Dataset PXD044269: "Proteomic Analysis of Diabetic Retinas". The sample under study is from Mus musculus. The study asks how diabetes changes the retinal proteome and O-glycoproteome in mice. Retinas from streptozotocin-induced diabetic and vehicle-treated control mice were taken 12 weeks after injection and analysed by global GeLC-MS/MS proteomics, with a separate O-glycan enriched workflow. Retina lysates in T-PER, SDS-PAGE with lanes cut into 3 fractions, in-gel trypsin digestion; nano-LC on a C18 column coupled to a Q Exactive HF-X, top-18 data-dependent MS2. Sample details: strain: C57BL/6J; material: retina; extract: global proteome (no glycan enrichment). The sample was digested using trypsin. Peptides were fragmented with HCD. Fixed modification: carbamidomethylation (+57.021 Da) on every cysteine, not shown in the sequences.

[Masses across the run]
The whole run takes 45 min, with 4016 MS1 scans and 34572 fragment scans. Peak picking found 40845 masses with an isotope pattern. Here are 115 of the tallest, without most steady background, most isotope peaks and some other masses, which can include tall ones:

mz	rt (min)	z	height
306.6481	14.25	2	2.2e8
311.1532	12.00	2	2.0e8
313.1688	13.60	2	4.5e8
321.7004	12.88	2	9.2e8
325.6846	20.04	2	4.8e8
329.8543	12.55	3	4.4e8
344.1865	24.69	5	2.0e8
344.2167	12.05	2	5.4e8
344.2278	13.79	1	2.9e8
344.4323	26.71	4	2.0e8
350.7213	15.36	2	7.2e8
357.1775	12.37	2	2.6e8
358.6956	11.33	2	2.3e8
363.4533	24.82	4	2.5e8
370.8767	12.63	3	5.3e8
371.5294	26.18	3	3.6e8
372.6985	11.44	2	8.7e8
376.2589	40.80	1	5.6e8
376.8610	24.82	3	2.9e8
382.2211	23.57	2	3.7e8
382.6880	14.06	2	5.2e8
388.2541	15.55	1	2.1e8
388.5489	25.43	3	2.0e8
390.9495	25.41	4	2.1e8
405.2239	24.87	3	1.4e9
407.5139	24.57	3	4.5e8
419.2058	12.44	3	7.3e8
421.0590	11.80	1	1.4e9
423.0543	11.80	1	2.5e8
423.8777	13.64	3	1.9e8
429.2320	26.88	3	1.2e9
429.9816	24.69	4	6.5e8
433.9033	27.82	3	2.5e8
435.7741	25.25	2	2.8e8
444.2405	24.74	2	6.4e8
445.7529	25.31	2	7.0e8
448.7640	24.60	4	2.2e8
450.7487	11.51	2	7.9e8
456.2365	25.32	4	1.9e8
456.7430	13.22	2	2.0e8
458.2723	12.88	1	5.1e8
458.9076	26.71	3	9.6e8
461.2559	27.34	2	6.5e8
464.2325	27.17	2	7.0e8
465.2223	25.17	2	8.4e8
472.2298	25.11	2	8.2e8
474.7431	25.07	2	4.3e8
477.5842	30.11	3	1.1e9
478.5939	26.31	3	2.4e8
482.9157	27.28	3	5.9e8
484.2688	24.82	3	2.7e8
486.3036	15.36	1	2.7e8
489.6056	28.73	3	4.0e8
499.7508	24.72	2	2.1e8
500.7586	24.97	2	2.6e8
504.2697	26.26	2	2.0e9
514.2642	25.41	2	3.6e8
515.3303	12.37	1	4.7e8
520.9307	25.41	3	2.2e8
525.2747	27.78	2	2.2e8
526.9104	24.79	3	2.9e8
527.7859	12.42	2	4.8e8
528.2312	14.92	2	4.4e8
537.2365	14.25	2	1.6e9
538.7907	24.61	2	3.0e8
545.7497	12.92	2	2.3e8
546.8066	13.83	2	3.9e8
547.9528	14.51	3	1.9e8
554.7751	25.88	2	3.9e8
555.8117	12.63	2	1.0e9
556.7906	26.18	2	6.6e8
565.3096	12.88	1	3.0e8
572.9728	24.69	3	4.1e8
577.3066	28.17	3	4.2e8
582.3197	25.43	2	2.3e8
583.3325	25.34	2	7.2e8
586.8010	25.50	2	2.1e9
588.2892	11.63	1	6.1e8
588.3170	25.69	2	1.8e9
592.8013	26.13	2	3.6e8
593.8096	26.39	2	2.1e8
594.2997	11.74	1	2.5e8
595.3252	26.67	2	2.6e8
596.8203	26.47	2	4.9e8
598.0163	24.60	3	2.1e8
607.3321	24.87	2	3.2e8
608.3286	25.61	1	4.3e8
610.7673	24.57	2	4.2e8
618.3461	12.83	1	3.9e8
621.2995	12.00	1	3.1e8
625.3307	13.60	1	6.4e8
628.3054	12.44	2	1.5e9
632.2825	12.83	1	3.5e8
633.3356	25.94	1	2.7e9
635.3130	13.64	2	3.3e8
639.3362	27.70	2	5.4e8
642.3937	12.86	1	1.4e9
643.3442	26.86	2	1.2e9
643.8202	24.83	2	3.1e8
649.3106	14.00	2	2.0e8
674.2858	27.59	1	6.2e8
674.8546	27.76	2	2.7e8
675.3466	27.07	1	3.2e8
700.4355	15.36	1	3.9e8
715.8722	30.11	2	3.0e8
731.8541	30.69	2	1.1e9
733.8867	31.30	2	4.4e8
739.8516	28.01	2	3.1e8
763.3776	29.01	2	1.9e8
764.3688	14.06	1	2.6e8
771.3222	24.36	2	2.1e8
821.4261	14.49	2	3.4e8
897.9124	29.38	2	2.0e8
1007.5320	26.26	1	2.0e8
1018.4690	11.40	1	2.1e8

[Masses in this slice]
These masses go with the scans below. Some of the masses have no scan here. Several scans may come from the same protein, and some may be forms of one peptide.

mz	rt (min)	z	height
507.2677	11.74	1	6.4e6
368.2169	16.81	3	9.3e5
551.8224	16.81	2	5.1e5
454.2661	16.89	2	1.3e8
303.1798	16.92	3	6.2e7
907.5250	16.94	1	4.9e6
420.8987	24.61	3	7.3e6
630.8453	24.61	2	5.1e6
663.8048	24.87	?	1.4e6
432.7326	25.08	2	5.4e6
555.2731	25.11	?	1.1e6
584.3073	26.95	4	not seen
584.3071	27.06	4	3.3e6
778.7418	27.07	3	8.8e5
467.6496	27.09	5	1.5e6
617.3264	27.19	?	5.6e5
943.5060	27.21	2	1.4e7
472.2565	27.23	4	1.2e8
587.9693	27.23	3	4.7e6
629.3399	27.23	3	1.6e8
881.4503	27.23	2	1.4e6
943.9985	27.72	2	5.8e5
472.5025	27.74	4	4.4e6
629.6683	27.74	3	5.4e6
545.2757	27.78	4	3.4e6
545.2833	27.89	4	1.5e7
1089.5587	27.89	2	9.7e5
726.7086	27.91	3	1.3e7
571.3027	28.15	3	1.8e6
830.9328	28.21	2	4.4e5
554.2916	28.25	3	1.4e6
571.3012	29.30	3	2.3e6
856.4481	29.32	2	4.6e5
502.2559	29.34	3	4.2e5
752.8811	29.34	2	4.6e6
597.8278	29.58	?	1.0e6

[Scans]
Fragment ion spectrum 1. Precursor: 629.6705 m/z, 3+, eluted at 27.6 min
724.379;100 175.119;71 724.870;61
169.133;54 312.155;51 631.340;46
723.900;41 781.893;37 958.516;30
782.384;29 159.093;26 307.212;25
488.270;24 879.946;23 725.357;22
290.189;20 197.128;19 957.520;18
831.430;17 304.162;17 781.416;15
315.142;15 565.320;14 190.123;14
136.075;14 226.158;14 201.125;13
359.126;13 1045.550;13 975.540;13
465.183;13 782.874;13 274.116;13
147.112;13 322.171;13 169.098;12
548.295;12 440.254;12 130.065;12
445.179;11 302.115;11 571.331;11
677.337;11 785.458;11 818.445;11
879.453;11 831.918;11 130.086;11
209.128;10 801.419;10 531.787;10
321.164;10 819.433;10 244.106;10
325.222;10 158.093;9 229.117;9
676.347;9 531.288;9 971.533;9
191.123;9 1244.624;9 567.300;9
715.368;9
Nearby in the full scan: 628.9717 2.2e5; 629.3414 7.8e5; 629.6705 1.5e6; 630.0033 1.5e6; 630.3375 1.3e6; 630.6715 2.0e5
Matches: {"KPVDWGAASPAIQ[Deamidated]SFRR": 0.98}
Peak assignments:
175.119  y1 +R
565.320  y4 +SFR
975.540  y8
488.270  y8++
531.787  y9++ +S
567.300  y10++ +A
631.340  y12++ +GA
724.379  y13++ +W
781.893  y14++ +D
831.430  y15++ +V
879.946  y16++ +P
226.158  b2 +KP
325.222  b3 +V
440.254  b4 +D
158.093  y1-NH3
548.295  y4-NH3
676.347  y5-H2O
677.337  y5-NH3
957.520  y8-H2O
958.516  y8-NH3
1045.550  y9-NH3
1244.624  y12-NH3
715.368  y13-H2O++
209.128  b2-NH3
307.212  b3-H2O
169.098  int. PA
169.133  int. PV-CO
197.128  int. PV
244.106  int. WG
302.115  int. DW
312.155  int. PVD
159.093  Imm-W

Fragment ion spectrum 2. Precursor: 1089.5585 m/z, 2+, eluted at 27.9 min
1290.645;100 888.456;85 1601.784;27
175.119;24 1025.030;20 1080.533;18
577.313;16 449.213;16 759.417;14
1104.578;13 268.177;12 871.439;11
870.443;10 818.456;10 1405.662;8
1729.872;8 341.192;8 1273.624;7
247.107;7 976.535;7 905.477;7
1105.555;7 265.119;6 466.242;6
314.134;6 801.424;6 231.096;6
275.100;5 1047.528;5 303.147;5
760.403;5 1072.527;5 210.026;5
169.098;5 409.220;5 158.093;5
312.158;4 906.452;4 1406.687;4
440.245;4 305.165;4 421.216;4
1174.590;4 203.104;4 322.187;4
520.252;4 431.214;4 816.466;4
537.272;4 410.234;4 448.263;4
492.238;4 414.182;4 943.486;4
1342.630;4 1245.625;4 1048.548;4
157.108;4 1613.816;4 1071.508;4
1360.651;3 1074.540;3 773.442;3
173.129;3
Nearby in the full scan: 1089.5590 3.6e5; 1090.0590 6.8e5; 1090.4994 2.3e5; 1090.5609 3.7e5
Matches: {"EYRKPVDWGAASPAIQSFR": 0.99}
Peak assignments:
175.119  y1 +R
322.187  y2 +F
409.220  y3 +S
537.272  y4 +Q
818.456  y7 +PAI
905.477  y8 +S
976.535  y9 +A
1104.578  y11 +GA
1290.645  y12 +W
1405.662  y13 +D
1601.784  y15 +PV
1729.872  y16 +K
1025.030  y18++ +YR
449.213  b3 +EYR
577.313  b4 +K
773.442  b6 +PV
888.456  b7 +D
1074.540  b8 +W
1273.624  b11 +GAA
1360.651  b12 +S
157.108  y1-H2O
158.093  y1-NH3
305.165  y2-NH3
520.252  y4-NH3
801.424  y7-NH3
275.100  b2-H2O
870.443  b7-H2O
871.439  b7-NH3
1342.630  b12-H2O
265.119  a2
421.216  a3
1080.533  prec-H2O++
169.098  int. PA
448.263  int. YRK

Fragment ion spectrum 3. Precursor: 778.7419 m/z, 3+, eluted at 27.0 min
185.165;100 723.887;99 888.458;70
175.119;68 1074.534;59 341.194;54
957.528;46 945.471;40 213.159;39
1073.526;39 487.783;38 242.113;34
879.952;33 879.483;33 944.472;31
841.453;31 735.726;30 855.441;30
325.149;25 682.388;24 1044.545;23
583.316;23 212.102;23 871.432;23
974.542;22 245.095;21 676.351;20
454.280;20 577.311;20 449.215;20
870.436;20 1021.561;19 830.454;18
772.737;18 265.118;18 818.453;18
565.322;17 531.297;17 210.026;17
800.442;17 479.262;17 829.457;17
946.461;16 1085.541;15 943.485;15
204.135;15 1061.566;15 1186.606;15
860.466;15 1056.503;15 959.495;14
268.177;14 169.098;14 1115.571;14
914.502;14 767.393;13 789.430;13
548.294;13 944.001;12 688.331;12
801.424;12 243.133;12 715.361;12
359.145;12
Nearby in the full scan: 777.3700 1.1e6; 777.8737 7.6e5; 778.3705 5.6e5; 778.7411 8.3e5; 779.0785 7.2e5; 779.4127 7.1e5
Compared with scan 2, this peptide measures about 156.10 Da heavier. Recurring here: scan 2's b3, b4, b7, b8 and y1. Moved by the same mass: that scan's y3 to 565.322 (y4 here).
Matches: {"EYRKPVDWGAASPAIQSFRR": 0.90}
Peak assignments:
175.119  y1 +R
565.322  y4 +SFR
487.783  y8++
531.297  y9++ +S
723.887  y13++
1021.561  y18++
735.726  y19+++ +Y
449.215  b3 +EYR
577.311  b4 +K
888.458  b7 +PVD
1074.534  b8 +W
548.294  y4-NH3
676.351  y5-NH3
789.430  y6-NH3
860.466  y7-NH3
957.528  y8-NH3
479.262  y8-NH3++
871.432  b7-NH3
265.118  a2
772.737  prec-H2O+++
169.098  int. PA

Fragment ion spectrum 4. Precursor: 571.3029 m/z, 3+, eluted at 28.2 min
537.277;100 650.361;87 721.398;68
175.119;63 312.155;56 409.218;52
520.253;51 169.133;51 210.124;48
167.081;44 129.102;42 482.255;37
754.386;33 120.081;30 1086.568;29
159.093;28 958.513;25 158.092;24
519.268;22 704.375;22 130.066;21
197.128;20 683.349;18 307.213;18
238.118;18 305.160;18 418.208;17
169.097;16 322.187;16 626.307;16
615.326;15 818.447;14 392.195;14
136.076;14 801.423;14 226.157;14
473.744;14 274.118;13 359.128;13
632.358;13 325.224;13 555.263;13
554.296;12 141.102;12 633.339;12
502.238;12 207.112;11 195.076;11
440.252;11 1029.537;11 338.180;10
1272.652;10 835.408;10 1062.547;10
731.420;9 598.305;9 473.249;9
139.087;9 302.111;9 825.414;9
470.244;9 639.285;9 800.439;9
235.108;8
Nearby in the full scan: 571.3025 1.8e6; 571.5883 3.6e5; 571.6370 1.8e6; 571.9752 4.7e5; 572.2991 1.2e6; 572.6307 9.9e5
Compared with scan 2, the neutral mass is about 466.22 Da lighter. Shared peaks include that scan's y1, y2, y3, y4 and y7.
Matches: {"KPVDWGAAS[Dehydrated]PAIQSFR": 0.90}
Peak assignments:
175.119  y1 +R
322.187  y2 +F
409.218  y3 +S
537.277  y4 +Q
650.361  y5 +I
721.398  y6 +A
818.447  y7 +P
958.513  y9 +AS[Dehydrated]
1029.537  y10 +A
1086.568  y11 +G
1272.652  y12 +W
226.157  b2 +KP
325.224  b3 +V
440.252  b4 +D
683.349  b6 +WG
754.386  b7 +A
825.414  b8 +A
1062.547  b11 +S[Dehydrated]PA
158.092  y1-NH3
305.160  y2-NH3
392.195  y3-NH3
519.268  y4-H2O
520.253  y4-NH3
632.358  y5-H2O
633.339  y5-NH3
704.375  y6-NH3
800.439  y7-H2O
801.423  y7-NH3
307.213  b3-H2O
139.087  int. S[Dehydrated]P-CO
141.102  int. PA-CO
167.081  int. S[Dehydrated]P
169.097  int. PA
169.133  int. PV-CO
197.128  int. PV
207.112  int. SF-CO
235.108  int. SF
238.118  int. AS[Dehydrated]P
274.118  int. DW-CO
302.111  int. DW
312.155  int. PVD
120.081  Imm-F
159.093  Imm-W

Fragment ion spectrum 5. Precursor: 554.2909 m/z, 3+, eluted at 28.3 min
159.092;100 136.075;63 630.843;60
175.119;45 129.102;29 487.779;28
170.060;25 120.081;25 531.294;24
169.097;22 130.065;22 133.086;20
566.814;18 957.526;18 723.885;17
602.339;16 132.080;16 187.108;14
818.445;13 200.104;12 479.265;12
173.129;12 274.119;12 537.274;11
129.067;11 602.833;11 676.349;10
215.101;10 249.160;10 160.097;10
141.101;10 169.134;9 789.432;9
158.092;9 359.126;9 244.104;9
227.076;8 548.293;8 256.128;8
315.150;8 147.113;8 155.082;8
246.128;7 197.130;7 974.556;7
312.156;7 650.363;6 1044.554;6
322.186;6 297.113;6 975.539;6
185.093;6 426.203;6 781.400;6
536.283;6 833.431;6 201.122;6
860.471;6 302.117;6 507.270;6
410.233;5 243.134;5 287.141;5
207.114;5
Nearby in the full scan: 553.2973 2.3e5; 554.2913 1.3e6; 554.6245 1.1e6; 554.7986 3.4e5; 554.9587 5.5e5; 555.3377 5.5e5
Against scan 3, this peptide measures about 673.35 Da lighter. Recurring here: that scan's y1, y8++, y9++ and y13++. Shifted by that mass: that scan's b7 to 215.101 (b2 here).
Matches: {"VDWGAASPAIQSFRR": 0.99}
Peak assignments:
175.119  y1 +R
974.556  y8
487.779  y8++
531.294  y9++ +S
566.814  y10++ +A
602.339  y11++ +A
630.843  y12++ +G
723.885  y13++ +W
781.400  y14++ +D
215.101  b2 +VD
158.092  y1-NH3
676.349  y5-NH3
789.432  y6-NH3
860.471  y7-NH3
957.526  y8-NH3
479.265  y8-NH3++
1044.554  y9-NH3
187.108  a2
548.293  prec-H2O+++
129.067  int. GA
141.101  int. PA-CO
169.097  int. PA
185.093  int. SP
200.104  int. GAA
256.128  int. ASP
120.081  Imm-F
159.092  Imm-W
160.097  Imm-W isotope

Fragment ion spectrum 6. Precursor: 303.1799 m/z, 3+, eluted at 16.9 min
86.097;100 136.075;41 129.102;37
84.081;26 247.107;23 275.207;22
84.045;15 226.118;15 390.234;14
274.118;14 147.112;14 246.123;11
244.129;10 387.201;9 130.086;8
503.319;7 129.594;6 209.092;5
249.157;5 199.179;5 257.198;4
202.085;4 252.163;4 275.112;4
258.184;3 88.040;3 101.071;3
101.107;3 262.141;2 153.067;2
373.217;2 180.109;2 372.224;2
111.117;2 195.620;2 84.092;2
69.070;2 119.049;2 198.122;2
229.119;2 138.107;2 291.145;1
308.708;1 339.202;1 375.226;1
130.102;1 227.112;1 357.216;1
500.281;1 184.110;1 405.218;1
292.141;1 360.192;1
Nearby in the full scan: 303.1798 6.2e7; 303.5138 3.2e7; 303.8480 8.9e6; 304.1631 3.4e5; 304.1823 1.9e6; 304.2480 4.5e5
Matches: {"QYLLDKK": 0.99}
Peak assignments:
147.112  y1 +K
275.207  y2 +K
138.107  y2++
390.234  y3 +D
195.620  y3++
503.319  y4 +L
252.163  y4++
308.708  y5++ +L
405.218  b3 +QYL
129.102  y1-H2O
130.086  y1-NH3
257.198  y2-H2O
258.184  y2-NH3
129.594  y2-NH3++
372.224  y3-H2O
274.118  b2-H2O
387.201  b3-H2O
500.281  b4-H2O
101.071  a1
229.119  int. LD
244.129  int. DK
357.216  int. LDK
84.045  Imm-Q-NH3
84.081  Imm-K-NH3
86.097  Imm-L/I
88.040  Imm-D
101.107  Imm-K
136.075  Imm-Y

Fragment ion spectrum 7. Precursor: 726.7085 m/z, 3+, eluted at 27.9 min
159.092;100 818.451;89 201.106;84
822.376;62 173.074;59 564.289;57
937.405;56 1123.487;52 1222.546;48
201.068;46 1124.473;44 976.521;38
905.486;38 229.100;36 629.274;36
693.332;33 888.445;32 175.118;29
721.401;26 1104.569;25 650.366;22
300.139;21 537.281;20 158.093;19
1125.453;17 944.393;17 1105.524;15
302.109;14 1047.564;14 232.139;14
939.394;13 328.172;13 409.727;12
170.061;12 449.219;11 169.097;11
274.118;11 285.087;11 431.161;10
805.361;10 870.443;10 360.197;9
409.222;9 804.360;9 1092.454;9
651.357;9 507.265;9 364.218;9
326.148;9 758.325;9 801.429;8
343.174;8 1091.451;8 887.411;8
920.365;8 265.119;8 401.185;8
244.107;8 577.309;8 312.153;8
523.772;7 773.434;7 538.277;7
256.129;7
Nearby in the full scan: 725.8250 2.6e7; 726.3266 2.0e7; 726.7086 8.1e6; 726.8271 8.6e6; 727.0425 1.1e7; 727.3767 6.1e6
Same neutral mass as scan 2, in a different charge state and at about the same time. Recurring here: scan 2's b7, y1, y3, y4, y7, y8, y9 and y11.
Matches: {"EYRKPVDWGAASPAIQSFR": 0.99}
Peak assignments:
175.118  y1 +R
409.222  y3 +SF
537.281  y4 +Q
650.366  y5 +I
721.401  y6 +A
818.451  y7 +P
409.727  y7++
905.486  y8 +S
976.521  y9 +A
1047.564  y10 +A
1104.569  y11 +G
449.219  b3 +EYR
577.309  b4 +K
773.434  b6 +PV
888.445  b7 +D
158.093  y1-NH3
801.429  y7-NH3
870.443  b7-H2O
265.119  a2
256.129  int. ASP
401.185  int. VDW
159.092  Imm-W

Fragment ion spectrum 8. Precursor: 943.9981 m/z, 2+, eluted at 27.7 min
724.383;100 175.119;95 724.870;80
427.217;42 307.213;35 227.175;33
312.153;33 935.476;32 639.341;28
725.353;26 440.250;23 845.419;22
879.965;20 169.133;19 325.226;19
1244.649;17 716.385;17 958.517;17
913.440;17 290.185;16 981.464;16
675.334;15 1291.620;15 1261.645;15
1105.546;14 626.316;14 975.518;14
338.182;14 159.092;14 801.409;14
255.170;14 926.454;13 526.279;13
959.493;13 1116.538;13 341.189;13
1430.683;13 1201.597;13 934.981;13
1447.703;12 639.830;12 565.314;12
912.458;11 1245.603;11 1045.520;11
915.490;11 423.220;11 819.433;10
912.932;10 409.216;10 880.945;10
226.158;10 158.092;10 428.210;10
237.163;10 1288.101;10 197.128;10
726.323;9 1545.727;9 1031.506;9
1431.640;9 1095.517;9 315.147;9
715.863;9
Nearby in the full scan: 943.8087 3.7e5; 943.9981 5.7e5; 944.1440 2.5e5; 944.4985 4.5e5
The same neutral mass as scan 1, in a different charge state and at about the same time. The peaks in common include scan 1's b2, b3, b4, y1, y4, y8, y13++ and y16++.
Matches: {"KPVDWGAASPAIQ[Deamidated]SFRR": 0.95}
Peak assignments:
175.119  y1 +R
565.314  y4 +SFR
975.518  y8
1261.645  y12
724.383  y13++ +W
879.965  y16++ +PVD
226.158  b2 +KP
325.226  b3 +V
440.250  b4 +D
912.458  b9
158.092  y1-NH3
958.517  y8-NH3
1244.649  y12-NH3
715.863  y13-NH3++
1545.727  y14-NH3
307.213  b3-H2O
423.220  b4-NH3
934.981  prec-H2O++
935.476  prec-NH3++
169.133  int. PV-CO
197.128  int. PV
312.153  int. PVD
315.147  int. WGA
159.092  Imm-W

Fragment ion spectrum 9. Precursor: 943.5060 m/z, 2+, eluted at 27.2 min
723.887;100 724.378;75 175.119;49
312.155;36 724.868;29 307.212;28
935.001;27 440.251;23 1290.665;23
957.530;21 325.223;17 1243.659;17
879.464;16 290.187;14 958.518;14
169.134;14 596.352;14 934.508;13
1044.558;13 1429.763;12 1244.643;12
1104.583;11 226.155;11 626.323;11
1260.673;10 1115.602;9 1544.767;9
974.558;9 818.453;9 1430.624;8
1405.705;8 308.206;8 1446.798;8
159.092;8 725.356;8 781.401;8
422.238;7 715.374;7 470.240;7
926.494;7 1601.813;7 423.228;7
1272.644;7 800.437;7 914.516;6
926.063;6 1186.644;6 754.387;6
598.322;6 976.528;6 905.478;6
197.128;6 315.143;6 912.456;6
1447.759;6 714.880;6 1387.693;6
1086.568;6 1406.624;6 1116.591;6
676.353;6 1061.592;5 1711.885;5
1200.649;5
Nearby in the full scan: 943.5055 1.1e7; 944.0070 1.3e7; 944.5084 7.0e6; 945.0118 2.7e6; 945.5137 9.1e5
Against scan 8, the neutral mass is about 0.98 Da lighter. Shared peaks include that scan's b2, b3, b4, b9 and y1. Shifted by that mass, divided by the ion's charge: scan 8's y12 to 1260.673, y13++ to 723.887, y16++ to 879.464.
Matches: {"KPVDWGAASPAIQSFRR": 0.99}
Peak assignments:
175.119  y1 +R
974.558  y8
1061.592  y9 +S
1260.673  y12 +GAA
723.887  y13++ +W
781.401  y14++ +D
879.464  y16++ +PV
226.155  b2 +KP
325.223  b3 +V
440.251  b4 +D
626.323  b5 +W
754.387  b7 +GA
912.456  b9 +AS
1711.885  b16
676.353  y5-NH3
957.530  y8-NH3
1044.558  y9-NH3
1115.602  y10-NH3
1186.644  y11-NH3
1243.659  y12-NH3
714.880  y13-H2O++
715.374  y13-NH3++
1544.767  y14-NH3
307.212  b3-H2O
422.238  b4-H2O
423.228  b4-NH3
934.508  prec-H2O++
935.001  prec-NH3++
169.134  int. PV-CO
197.128  int. PV
312.155  int. PVD
315.143  int. WGA
159.092  Imm-W

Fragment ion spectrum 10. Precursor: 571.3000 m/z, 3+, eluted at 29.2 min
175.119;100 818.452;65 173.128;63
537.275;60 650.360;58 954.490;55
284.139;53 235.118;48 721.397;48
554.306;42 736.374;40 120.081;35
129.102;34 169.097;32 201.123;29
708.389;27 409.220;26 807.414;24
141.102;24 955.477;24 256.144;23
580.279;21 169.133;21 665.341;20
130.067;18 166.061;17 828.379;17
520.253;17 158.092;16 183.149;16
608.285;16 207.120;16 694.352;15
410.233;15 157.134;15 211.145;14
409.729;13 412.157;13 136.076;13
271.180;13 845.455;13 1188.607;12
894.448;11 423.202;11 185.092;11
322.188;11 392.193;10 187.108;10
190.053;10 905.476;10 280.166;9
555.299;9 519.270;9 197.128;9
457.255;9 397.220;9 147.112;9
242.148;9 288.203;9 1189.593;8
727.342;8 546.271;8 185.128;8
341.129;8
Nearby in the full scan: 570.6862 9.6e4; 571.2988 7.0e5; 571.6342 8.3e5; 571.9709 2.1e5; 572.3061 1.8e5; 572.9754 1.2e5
Same precursor as scan 4. A modification may sit on another residue here, which would move the fragments between the two sites. Shared peaks include that scan's y1, y2, y3, y4, y5, y6 and y7.
Matches: {"KPVD[Dehydrated]WGAASPAIQSFR": 0.85}
Peak assignments:
175.119  y1 +R
322.188  y2 +F
409.220  y3 +S
537.275  y4 +Q
650.360  y5 +I
721.397  y6 +A
818.452  y7 +P
409.729  y7++
905.476  y8 +S
665.341  b6
736.374  b7 +A
807.414  b8 +A
894.448  b9 +S
158.092  y1-NH3
392.193  y3-NH3
519.270  y4-H2O
520.253  y4-NH3
141.102  int. PA-CO
157.134  int. AI-CO
169.097  int. PA
169.133  int. PV-CO
185.092  int. SP
185.128  int. AI
197.128  int. PV
242.148  int. IQ
608.285  int. PVD[Dehydrated]WGA
120.081  Imm-F

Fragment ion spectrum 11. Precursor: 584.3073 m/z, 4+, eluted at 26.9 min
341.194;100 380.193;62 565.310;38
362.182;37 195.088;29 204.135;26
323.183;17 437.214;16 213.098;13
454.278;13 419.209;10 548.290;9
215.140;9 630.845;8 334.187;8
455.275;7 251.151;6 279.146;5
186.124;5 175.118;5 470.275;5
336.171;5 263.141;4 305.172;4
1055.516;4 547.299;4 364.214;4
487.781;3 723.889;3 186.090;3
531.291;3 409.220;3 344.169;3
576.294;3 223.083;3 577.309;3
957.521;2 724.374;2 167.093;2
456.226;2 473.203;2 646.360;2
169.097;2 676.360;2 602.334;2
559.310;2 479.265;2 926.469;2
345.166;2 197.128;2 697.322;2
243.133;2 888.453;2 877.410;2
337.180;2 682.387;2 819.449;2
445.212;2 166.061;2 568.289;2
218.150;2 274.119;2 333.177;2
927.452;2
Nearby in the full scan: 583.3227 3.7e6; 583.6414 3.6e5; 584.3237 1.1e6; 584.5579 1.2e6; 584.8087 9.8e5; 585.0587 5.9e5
The same neutral mass as scan 3, in a different charge state and at about the same time. The peaks in common include scan 3's b4, b7, y1, y4, y8++, y9++ and y13++.
Matches: {"EYRKPVDWGAASPAIQSFRR": 0.90}
Peak assignments:
175.118  y1 +R
565.310  y4 +SFR
487.781  y8++
531.291  y9++ +S
602.334  y11++ +AA
630.845  y12++ +G
723.889  y13++ +W
577.309  b4
888.453  b7 +PVD
547.299  y4-H2O
548.290  y4-NH3
676.360  y5-NH3
957.521  y8-NH3
479.265  y8-NH3++
559.310  b4-H2O

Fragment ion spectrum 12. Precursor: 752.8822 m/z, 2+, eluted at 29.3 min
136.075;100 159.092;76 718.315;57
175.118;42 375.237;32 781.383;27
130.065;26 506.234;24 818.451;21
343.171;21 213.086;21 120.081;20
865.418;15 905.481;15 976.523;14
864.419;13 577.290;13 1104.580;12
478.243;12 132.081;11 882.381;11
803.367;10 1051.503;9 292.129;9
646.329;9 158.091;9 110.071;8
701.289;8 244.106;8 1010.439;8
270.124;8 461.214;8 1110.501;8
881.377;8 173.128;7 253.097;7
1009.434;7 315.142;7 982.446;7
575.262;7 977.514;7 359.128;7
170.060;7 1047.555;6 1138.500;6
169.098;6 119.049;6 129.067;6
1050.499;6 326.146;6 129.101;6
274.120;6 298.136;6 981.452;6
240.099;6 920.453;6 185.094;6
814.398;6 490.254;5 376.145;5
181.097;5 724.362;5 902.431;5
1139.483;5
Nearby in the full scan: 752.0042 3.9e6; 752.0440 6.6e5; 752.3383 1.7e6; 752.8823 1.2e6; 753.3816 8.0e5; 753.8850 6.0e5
Against scan 2, this peptide measures about 673.35 Da lighter. Shared peaks include scan 2's y1, y7, y8, y9 and y11.
Matches: {"VDWGAASPAIQSFR": 0.90}
Peak assignments:
175.118  y1 +R
818.451  y7
905.481  y8 +S
976.523  y9 +A
1047.555  y10 +A
1104.580  y11 +G
158.091  y1-NH3
315.142  int. WGA
120.081  Imm-F
159.092  Imm-W

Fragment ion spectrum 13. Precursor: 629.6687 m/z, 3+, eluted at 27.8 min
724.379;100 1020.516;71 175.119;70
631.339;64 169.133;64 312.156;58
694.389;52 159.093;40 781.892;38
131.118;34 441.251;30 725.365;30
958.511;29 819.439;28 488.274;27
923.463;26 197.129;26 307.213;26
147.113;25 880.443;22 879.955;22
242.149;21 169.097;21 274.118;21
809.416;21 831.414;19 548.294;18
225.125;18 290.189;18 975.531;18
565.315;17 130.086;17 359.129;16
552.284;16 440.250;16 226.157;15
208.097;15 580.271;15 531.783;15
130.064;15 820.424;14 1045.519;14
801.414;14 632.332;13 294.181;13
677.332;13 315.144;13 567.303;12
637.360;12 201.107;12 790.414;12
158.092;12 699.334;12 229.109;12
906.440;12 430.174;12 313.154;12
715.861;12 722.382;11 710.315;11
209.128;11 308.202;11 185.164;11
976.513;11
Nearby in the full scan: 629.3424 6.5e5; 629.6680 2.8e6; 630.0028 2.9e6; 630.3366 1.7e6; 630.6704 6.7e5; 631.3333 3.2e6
The same neutral mass as scan 8, in a different charge state and at about the same time. The peaks in common include scan 8's b2, b4, y1, y4, y8, y13++ and y16++.
Matches: {"KPVDWGAASPAIQ[Deamidated]SFRR": 0.98}
Peak assignments:
175.119  y1 +R
565.315  y4 +SFR
975.531  y8
488.274  y8++
531.783  y9++ +S
567.303  y10++ +A
631.339  y12++ +GA
724.379  y13++ +W
781.892  y14++ +D
831.414  y15++ +V
879.955  y16++ +P
226.157  b2 +KP
440.250  b4 +VD
158.092  y1-NH3
548.294  y4-NH3
677.332  y5-NH3
790.414  y6-NH3
958.511  y8-NH3
715.861  y13-NH3++
209.128  b2-NH3
307.213  b3-H2O
308.202  b3-NH3
169.097  int. PA
169.133  int. PV-CO
197.129  int. PV
312.156  int. PVD
315.144  int. WGA
430.174  int. DWGA
159.093  Imm-W

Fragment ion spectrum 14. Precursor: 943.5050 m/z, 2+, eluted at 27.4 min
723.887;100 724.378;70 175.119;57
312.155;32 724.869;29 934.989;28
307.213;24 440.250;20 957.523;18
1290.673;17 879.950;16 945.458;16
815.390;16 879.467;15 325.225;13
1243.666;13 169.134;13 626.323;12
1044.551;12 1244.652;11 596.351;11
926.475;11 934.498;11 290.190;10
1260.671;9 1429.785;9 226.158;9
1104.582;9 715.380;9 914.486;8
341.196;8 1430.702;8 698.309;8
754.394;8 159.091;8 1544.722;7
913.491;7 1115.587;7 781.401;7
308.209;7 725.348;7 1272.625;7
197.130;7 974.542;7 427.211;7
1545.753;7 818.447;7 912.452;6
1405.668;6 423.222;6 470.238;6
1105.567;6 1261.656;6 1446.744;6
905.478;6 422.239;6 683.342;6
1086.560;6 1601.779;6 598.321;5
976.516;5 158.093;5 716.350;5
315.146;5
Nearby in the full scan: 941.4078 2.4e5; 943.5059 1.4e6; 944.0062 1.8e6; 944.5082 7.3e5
The same precursor as scan 9 and at about the same time. Recurring here: that scan's b7, b9, y1, y8, y12, y13++, y14++ and y16++.
Matches: {"KPVDWGAASPAIQSFRR": 0.99}
Peak assignments:
175.119  y1 +R
974.542  y8
1260.671  y12
1446.744  y13 +W
723.887  y13++
781.401  y14++ +D
879.467  y16++ +PV
226.158  b2 +KP
325.225  b3 +V
440.250  b4 +D
626.323  b5 +W
683.342  b6 +G
754.394  b7 +A
912.452  b9 +AS
158.093  y1-NH3
957.523  y8-NH3
1044.551  y9-NH3
1115.587  y10-NH3
1243.666  y12-NH3
715.380  y13-NH3++
307.213  b3-H2O
422.239  b4-H2O
423.222  b4-NH3
934.498  prec-H2O++
934.989  prec-NH3++
169.134  int. PV-CO
197.130  int. PV
312.155  int. PVD
315.146  int. WGA
159.091  Imm-W

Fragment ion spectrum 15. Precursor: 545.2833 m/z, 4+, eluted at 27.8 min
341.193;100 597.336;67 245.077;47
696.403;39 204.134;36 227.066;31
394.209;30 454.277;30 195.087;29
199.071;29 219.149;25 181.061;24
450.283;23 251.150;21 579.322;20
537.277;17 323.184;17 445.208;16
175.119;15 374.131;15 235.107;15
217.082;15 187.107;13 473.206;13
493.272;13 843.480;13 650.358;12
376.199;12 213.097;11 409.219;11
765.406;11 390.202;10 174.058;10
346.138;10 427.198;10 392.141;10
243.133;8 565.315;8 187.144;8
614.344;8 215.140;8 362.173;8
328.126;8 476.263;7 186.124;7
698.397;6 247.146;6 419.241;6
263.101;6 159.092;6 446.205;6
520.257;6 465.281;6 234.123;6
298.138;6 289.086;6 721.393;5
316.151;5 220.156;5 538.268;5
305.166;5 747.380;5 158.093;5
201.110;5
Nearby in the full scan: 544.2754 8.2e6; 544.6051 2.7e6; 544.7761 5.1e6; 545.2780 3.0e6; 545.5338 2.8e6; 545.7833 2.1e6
Same neutral mass as scan 7, at another charge and at about the same time. Shared peaks include that scan's y1, y3, y4, y5 and y6.
Matches: {"EYRKPVDWGAASPAIQSFR": 0.90}
Peak assignments:
175.119  y1 +R
409.219  y3 +SF
537.277  y4 +Q
650.358  y5 +I
721.393  y6 +A
158.093  y1-NH3
305.166  y2-NH3
520.257  y4-NH3
159.092  Imm-W

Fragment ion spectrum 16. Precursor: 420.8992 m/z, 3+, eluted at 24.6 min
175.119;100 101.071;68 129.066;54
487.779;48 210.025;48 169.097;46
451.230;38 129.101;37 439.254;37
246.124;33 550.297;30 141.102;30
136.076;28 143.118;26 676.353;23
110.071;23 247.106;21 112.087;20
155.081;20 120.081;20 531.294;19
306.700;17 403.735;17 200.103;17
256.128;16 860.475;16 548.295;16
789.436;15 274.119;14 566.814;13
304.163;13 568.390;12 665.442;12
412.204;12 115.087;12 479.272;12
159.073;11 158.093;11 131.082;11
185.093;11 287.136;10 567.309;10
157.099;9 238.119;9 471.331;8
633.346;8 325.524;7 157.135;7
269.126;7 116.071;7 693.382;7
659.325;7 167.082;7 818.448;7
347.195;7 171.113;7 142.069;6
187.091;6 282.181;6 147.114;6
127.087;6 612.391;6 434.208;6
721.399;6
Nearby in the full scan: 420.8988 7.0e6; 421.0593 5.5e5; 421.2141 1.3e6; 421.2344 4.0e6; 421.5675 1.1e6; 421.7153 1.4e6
Compared with scan 5, the neutral mass is about 400.18 Da lighter. Shared peaks include that scan's y1, y8++, y9++ and y10++.
Matches: {"GAASPAIQSFRR": 0.99}
Peak assignments:
175.119  y1 +R
693.382  y5
347.195  y5++
403.735  y6++ +I
439.254  y7++ +A
487.779  y8++ +P
531.294  y9++ +S
566.814  y10++ +A
129.066  b2 +GA
200.103  b3 +A
287.136  b4 +S
158.093  y1-NH3
548.295  y4-NH3
676.353  y5-NH3
789.436  y6-NH3
860.475  y7-NH3
479.272  y8-NH3++
269.126  b4-H2O
550.297  b7-H2O
101.071  a2
141.102  int. PA-CO
157.099  int. SP-CO
167.082  int. SP-H2O
169.097  int. PA
185.093  int. SP
238.119  int. ASP-H2O
256.128  int. ASP
282.181  int. PAI
112.087  Imm-R-NH3
120.081  Imm-F

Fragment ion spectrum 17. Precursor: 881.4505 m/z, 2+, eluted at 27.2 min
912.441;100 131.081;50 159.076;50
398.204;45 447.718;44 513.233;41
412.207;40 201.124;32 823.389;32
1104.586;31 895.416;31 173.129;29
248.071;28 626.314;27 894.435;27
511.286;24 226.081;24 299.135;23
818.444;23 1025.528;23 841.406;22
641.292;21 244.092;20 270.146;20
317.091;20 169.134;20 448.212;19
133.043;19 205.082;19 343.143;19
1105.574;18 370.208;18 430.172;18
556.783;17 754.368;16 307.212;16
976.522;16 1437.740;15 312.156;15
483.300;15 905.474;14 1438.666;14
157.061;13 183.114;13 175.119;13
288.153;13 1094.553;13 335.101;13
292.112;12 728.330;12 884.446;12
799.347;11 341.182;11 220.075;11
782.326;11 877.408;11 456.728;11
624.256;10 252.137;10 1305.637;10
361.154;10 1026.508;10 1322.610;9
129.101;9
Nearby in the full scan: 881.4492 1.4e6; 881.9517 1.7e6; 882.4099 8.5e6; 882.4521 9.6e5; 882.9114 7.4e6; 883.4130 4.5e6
Matches: {"KPVDW[Dioxidation]GAASPAIQSFR": 0.40}
Peak assignments:
175.119  y1 +R
818.444  y7
905.474  y8 +S
976.522  y9 +A
1104.586  y11 +GA
556.783  b11++
1305.637  y12-NH3
307.212  b3-H2O
641.292  b5-NH3

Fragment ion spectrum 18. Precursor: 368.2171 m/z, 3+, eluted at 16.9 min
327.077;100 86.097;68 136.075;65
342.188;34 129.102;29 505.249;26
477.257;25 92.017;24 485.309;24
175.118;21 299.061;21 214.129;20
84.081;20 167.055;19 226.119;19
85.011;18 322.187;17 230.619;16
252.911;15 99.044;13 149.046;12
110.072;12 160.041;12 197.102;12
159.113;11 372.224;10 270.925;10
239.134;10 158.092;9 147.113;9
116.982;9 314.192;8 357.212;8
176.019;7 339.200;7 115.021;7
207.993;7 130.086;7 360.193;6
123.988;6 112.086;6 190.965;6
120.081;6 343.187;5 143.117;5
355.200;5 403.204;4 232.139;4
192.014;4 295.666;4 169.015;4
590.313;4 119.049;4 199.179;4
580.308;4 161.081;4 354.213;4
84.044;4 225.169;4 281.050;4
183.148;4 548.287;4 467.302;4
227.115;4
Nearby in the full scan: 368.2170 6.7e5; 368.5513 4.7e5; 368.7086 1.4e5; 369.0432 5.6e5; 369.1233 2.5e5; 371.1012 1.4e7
Matches: {"GRQYLLD[Dehydrated]KK": 0.90}
Peak assignments:
147.113  y1 +K
372.224  y3 +D[Dehydrated]K
485.309  y4 +L
214.129  b2 +GR
342.188  b3 +Q
505.249  b4 +Y
129.102  y1-H2O
130.086  y1-NH3
354.213  y3-H2O
355.200  y3-NH3
197.102  b2-NH3
314.192  a3
477.257  a4
339.200  int. LD[Dehydrated]K
84.044  Imm-Q-NH3
84.081  Imm-K-NH3
86.097  Imm-L/I
112.086  Imm-R-NH3
136.075  Imm-Y

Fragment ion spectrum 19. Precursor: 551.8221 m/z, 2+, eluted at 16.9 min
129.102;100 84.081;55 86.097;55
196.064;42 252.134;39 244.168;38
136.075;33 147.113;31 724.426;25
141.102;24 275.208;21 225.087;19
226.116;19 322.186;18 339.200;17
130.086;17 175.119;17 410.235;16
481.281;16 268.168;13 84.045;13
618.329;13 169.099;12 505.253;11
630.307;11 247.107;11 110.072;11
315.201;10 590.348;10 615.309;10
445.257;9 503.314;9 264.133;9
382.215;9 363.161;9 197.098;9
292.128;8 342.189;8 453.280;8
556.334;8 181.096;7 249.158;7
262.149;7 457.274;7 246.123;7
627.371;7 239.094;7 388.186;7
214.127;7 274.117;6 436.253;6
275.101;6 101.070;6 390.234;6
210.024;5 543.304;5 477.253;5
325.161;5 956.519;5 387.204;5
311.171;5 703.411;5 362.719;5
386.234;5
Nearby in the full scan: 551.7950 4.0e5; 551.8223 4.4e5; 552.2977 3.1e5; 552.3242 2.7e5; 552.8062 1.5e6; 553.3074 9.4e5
The same neutral mass as scan 18, in a different charge state and at about the same time. Shared peaks include that scan's b2, b3, b4 and y1.
Matches: {"GRQYLLD[Dehydrated]KK": 0.60}
Peak assignments:
147.113  y1 +K
275.208  y2 +K
445.257  y7++
214.127  b2 +GR
342.189  b3 +Q
505.253  b4 +Y
618.329  b5 +L
956.519  b8 +LD[Dehydrated]K
129.102  y1-H2O
130.086  y1-NH3
436.253  y7-H2O++
325.161  b3-NH3
477.253  a4
543.304  prec-NH3++
339.200  int. LD[Dehydrated]K
390.234  int. YLL
84.045  Imm-Q-NH3
84.081  Imm-K-NH3
86.097  Imm-L/I
101.070  Imm-Q
136.075  Imm-Y

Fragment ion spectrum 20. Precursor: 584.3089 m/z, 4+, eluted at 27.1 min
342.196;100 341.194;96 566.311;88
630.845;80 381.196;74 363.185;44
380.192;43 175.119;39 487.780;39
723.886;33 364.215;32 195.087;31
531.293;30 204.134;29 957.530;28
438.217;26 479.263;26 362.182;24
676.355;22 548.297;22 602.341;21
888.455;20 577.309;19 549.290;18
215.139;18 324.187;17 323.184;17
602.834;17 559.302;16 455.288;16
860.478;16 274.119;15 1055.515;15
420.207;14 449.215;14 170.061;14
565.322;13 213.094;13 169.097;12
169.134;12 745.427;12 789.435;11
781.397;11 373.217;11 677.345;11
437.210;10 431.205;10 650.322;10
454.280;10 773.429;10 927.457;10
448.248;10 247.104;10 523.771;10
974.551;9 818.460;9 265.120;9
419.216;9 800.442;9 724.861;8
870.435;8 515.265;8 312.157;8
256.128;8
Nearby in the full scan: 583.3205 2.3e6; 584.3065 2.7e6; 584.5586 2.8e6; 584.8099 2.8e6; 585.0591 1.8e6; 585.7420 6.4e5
The same neutral mass as scan 3, at another charge and at about the same time. Recurring here: scan 3's b3, b4, b7, y1, y4, y8++, y9++ and y13++.
Matches: {"EYRKPVDWGAASPAIQSFRR": 0.99}
Peak assignments:
175.119  y1 +R
565.322  y4 +SFR
974.551  y8
487.780  y8++
531.293  y9++ +S
602.341  y11++ +AA
630.845  y12++ +G
723.886  y13++ +W
781.397  y14++ +D
449.215  b3 +EYR
577.309  b4 +K
773.429  b6 +PV
888.455  b7 +D
548.297  y4-NH3
676.355  y5-NH3
789.435  y6-NH3
860.478  y7-NH3
957.530  y8-NH3
479.263  y8-NH3++
431.205  b3-H2O
559.302  b4-H2O
265.120  a2
256.128  int. ASP
312.157  int. PVD

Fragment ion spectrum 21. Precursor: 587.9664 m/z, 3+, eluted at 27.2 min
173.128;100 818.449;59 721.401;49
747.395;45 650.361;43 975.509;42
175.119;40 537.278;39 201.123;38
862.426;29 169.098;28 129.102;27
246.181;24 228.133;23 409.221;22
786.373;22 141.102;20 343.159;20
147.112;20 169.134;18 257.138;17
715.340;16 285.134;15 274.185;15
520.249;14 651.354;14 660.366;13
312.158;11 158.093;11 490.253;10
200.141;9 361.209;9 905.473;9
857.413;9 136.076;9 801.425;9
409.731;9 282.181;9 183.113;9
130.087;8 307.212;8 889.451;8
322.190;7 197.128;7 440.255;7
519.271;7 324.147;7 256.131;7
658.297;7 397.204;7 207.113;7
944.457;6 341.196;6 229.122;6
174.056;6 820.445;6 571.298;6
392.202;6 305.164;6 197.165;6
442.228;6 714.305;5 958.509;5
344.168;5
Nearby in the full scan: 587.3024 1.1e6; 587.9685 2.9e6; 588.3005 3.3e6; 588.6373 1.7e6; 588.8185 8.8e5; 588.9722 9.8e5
Compared with scan 4, the neutral mass is about 49.99 Da heavier. The peaks in common include that scan's b4, y1, y2, y3, y4, y5, y6 and y7.
Matches: {"KPVDW[Dioxidation]GAASPAIQSFR": 0.85}
Peak assignments:
175.119  y1 +R
322.190  y2 +F
409.221  y3 +S
537.278  y4 +Q
650.361  y5 +I
721.401  y6 +A
361.209  y6++
818.449  y7 +P
409.731  y7++
905.473  y8 +S
440.255  b4
715.340  b6 +W[Dioxidation]G
786.373  b7 +A
857.413  b8 +A
944.457  b9 +S
158.093  y1-NH3
305.164  y2-NH3
519.271  y4-H2O
520.249  y4-NH3
801.425  y7-NH3
958.509  y9-H2O
307.212  b3-H2O
256.131  int. ASP
282.181  int. PAI
312.158  int. PVD

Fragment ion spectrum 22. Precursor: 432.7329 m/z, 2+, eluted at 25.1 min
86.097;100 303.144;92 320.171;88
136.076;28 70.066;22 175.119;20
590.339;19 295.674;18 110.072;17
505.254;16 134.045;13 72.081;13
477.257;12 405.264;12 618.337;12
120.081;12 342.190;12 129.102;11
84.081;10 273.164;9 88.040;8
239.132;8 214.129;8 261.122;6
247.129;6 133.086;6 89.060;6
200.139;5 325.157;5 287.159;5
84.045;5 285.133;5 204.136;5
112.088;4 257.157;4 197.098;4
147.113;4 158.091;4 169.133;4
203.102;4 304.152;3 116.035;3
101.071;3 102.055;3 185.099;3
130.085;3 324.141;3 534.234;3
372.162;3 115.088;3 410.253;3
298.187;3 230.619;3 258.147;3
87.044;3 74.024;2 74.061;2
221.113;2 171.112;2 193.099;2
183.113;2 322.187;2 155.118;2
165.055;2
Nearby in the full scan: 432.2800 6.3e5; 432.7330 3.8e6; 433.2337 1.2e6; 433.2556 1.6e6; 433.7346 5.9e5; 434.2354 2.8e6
Compared with scan 18, the neutral mass is about 238.18 Da lighter. The peaks in common include that scan's b2, b3 and b4. Moved by the same mass: scan 18's y3 to 134.045 (y1 here), y4 to 247.129 (y2 here).
Matches: {"GRQYLLD": 0.55}
Peak assignments:
134.045  y1 +D
247.129  y2 +L
214.129  b2 +GR
342.190  b3 +Q
505.254  b4 +Y
618.337  b5 +L
116.035  y1-H2O
325.157  b3-NH3
477.257  a4
590.339  a5
84.045  Imm-Q-NH3
86.097  Imm-L/I
88.040  Imm-D
101.071  Imm-Q
112.088  Imm-R-NH3
136.076  Imm-Y

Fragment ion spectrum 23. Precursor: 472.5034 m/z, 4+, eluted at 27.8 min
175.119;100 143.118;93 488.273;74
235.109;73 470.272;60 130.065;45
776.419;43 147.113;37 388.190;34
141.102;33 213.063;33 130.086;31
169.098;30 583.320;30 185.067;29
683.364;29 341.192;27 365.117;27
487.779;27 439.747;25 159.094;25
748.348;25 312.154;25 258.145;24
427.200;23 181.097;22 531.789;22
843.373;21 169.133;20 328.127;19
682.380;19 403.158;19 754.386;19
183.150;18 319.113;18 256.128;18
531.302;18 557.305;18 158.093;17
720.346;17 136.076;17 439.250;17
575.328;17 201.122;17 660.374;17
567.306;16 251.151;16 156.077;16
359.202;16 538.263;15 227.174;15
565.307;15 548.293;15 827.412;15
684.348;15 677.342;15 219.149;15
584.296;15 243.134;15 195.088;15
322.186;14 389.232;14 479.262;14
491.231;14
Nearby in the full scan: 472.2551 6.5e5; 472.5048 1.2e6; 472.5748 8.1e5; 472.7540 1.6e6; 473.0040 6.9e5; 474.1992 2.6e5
The same neutral mass as scan 13, at another charge and at about the same time. Shared peaks include scan 13's y1, y8++, y9++ and y10++.
Matches: {"KPVDWGAASPAIQ[Deamidated]SFRR": 0.70}
Peak assignments:
175.119  y1 +R
439.747  y7++
488.273  y8++ +P
531.789  y9++ +S
567.306  y10++ +A
683.364  b6
754.386  b7 +A
158.093  y1-NH3
548.293  y4-NH3
677.342  y5-NH3
479.262  y8-H2O++
256.128  int. ASP
312.154  int. PVD
159.094  Imm-W

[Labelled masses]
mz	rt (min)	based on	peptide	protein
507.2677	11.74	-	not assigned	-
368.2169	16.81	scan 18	GRQYLLD[Dehydrated]KK	Crygs
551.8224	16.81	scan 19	GRQYLLD[Dehydrated]KK (uncertain)	Crygs, if the peptide is right
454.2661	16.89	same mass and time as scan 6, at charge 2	QYLLDKK	Crygs
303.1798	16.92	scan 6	QYLLDKK	Crygs
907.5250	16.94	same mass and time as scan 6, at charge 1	QYLLDKK	Crygs
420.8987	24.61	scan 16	GAASPAIQSFRR	Crygs
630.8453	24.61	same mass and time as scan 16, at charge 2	GAASPAIQSFRR	Crygs
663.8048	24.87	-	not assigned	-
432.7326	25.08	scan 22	GRQYLLD (uncertain)	Crygs, if the peptide is right
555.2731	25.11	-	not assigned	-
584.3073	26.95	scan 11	EYRKPVDWGAASPAIQSFRR	Crygs
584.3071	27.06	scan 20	EYRKPVDWGAASPAIQSFRR	Crygs
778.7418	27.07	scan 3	EYRKPVDWGAASPAIQSFRR	Crygs
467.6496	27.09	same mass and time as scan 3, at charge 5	EYRKPVDWGAASPAIQSFRR	Crygs
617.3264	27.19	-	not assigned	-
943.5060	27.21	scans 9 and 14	KPVDWGAASPAIQSFRR	Crygs
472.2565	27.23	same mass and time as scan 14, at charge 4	KPVDWGAASPAIQSFRR	Crygs
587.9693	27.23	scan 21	KPVDW[Dioxidation]GAASPAIQSFR	Crygs
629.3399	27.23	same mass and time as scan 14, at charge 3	KPVDWGAASPAIQSFRR	Crygs
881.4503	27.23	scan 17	KPVDW[Dioxidation]GAASPAIQSFR (only a guess)	Crygs, if the peptide is right
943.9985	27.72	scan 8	KPVDWGAASPAIQ[Deamidated]SFRR	Crygs
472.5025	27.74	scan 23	KPVDWGAASPAIQ[Deamidated]SFRR (uncertain)	Crygs, if the peptide is right
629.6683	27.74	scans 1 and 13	KPVDWGAASPAIQ[Deamidated]SFRR	Crygs
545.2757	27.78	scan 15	EYRKPVDWGAASPAIQSFR	Crygs
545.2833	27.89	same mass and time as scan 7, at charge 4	EYRKPVDWGAASPAIQSFR	Crygs
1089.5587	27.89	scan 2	EYRKPVDWGAASPAIQSFR	Crygs
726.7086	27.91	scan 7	EYRKPVDWGAASPAIQSFR	Crygs
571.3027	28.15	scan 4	KPVDWGAAS[Dehydrated]PAIQSFR	Crygs
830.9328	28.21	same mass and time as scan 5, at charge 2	VDWGAASPAIQSFRR	Crygs
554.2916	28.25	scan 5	VDWGAASPAIQSFRR	Crygs
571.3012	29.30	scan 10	KPVD[Dehydrated]WGAASPAIQSFR	Crygs
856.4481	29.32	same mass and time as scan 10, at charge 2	KPVD[Dehydrated]WGAASPAIQSFR	Crygs
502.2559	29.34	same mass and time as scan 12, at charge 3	VDWGAASPAIQSFR	Crygs
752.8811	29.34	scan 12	VDWGAASPAIQSFR	Crygs
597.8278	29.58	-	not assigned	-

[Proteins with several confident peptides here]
- Scans 1, 2, 3, 4, 5, 6, 7, 8, 9, 10, 11, 12, 13, 14, 15, 16, 18, 20 and 21: 9 peptides of Gamma-crystallin S (Crygs, O35486). These scans cover residues 147-175 of its 178 residues. Scans 17, 19, 22 and 23 may belong here too.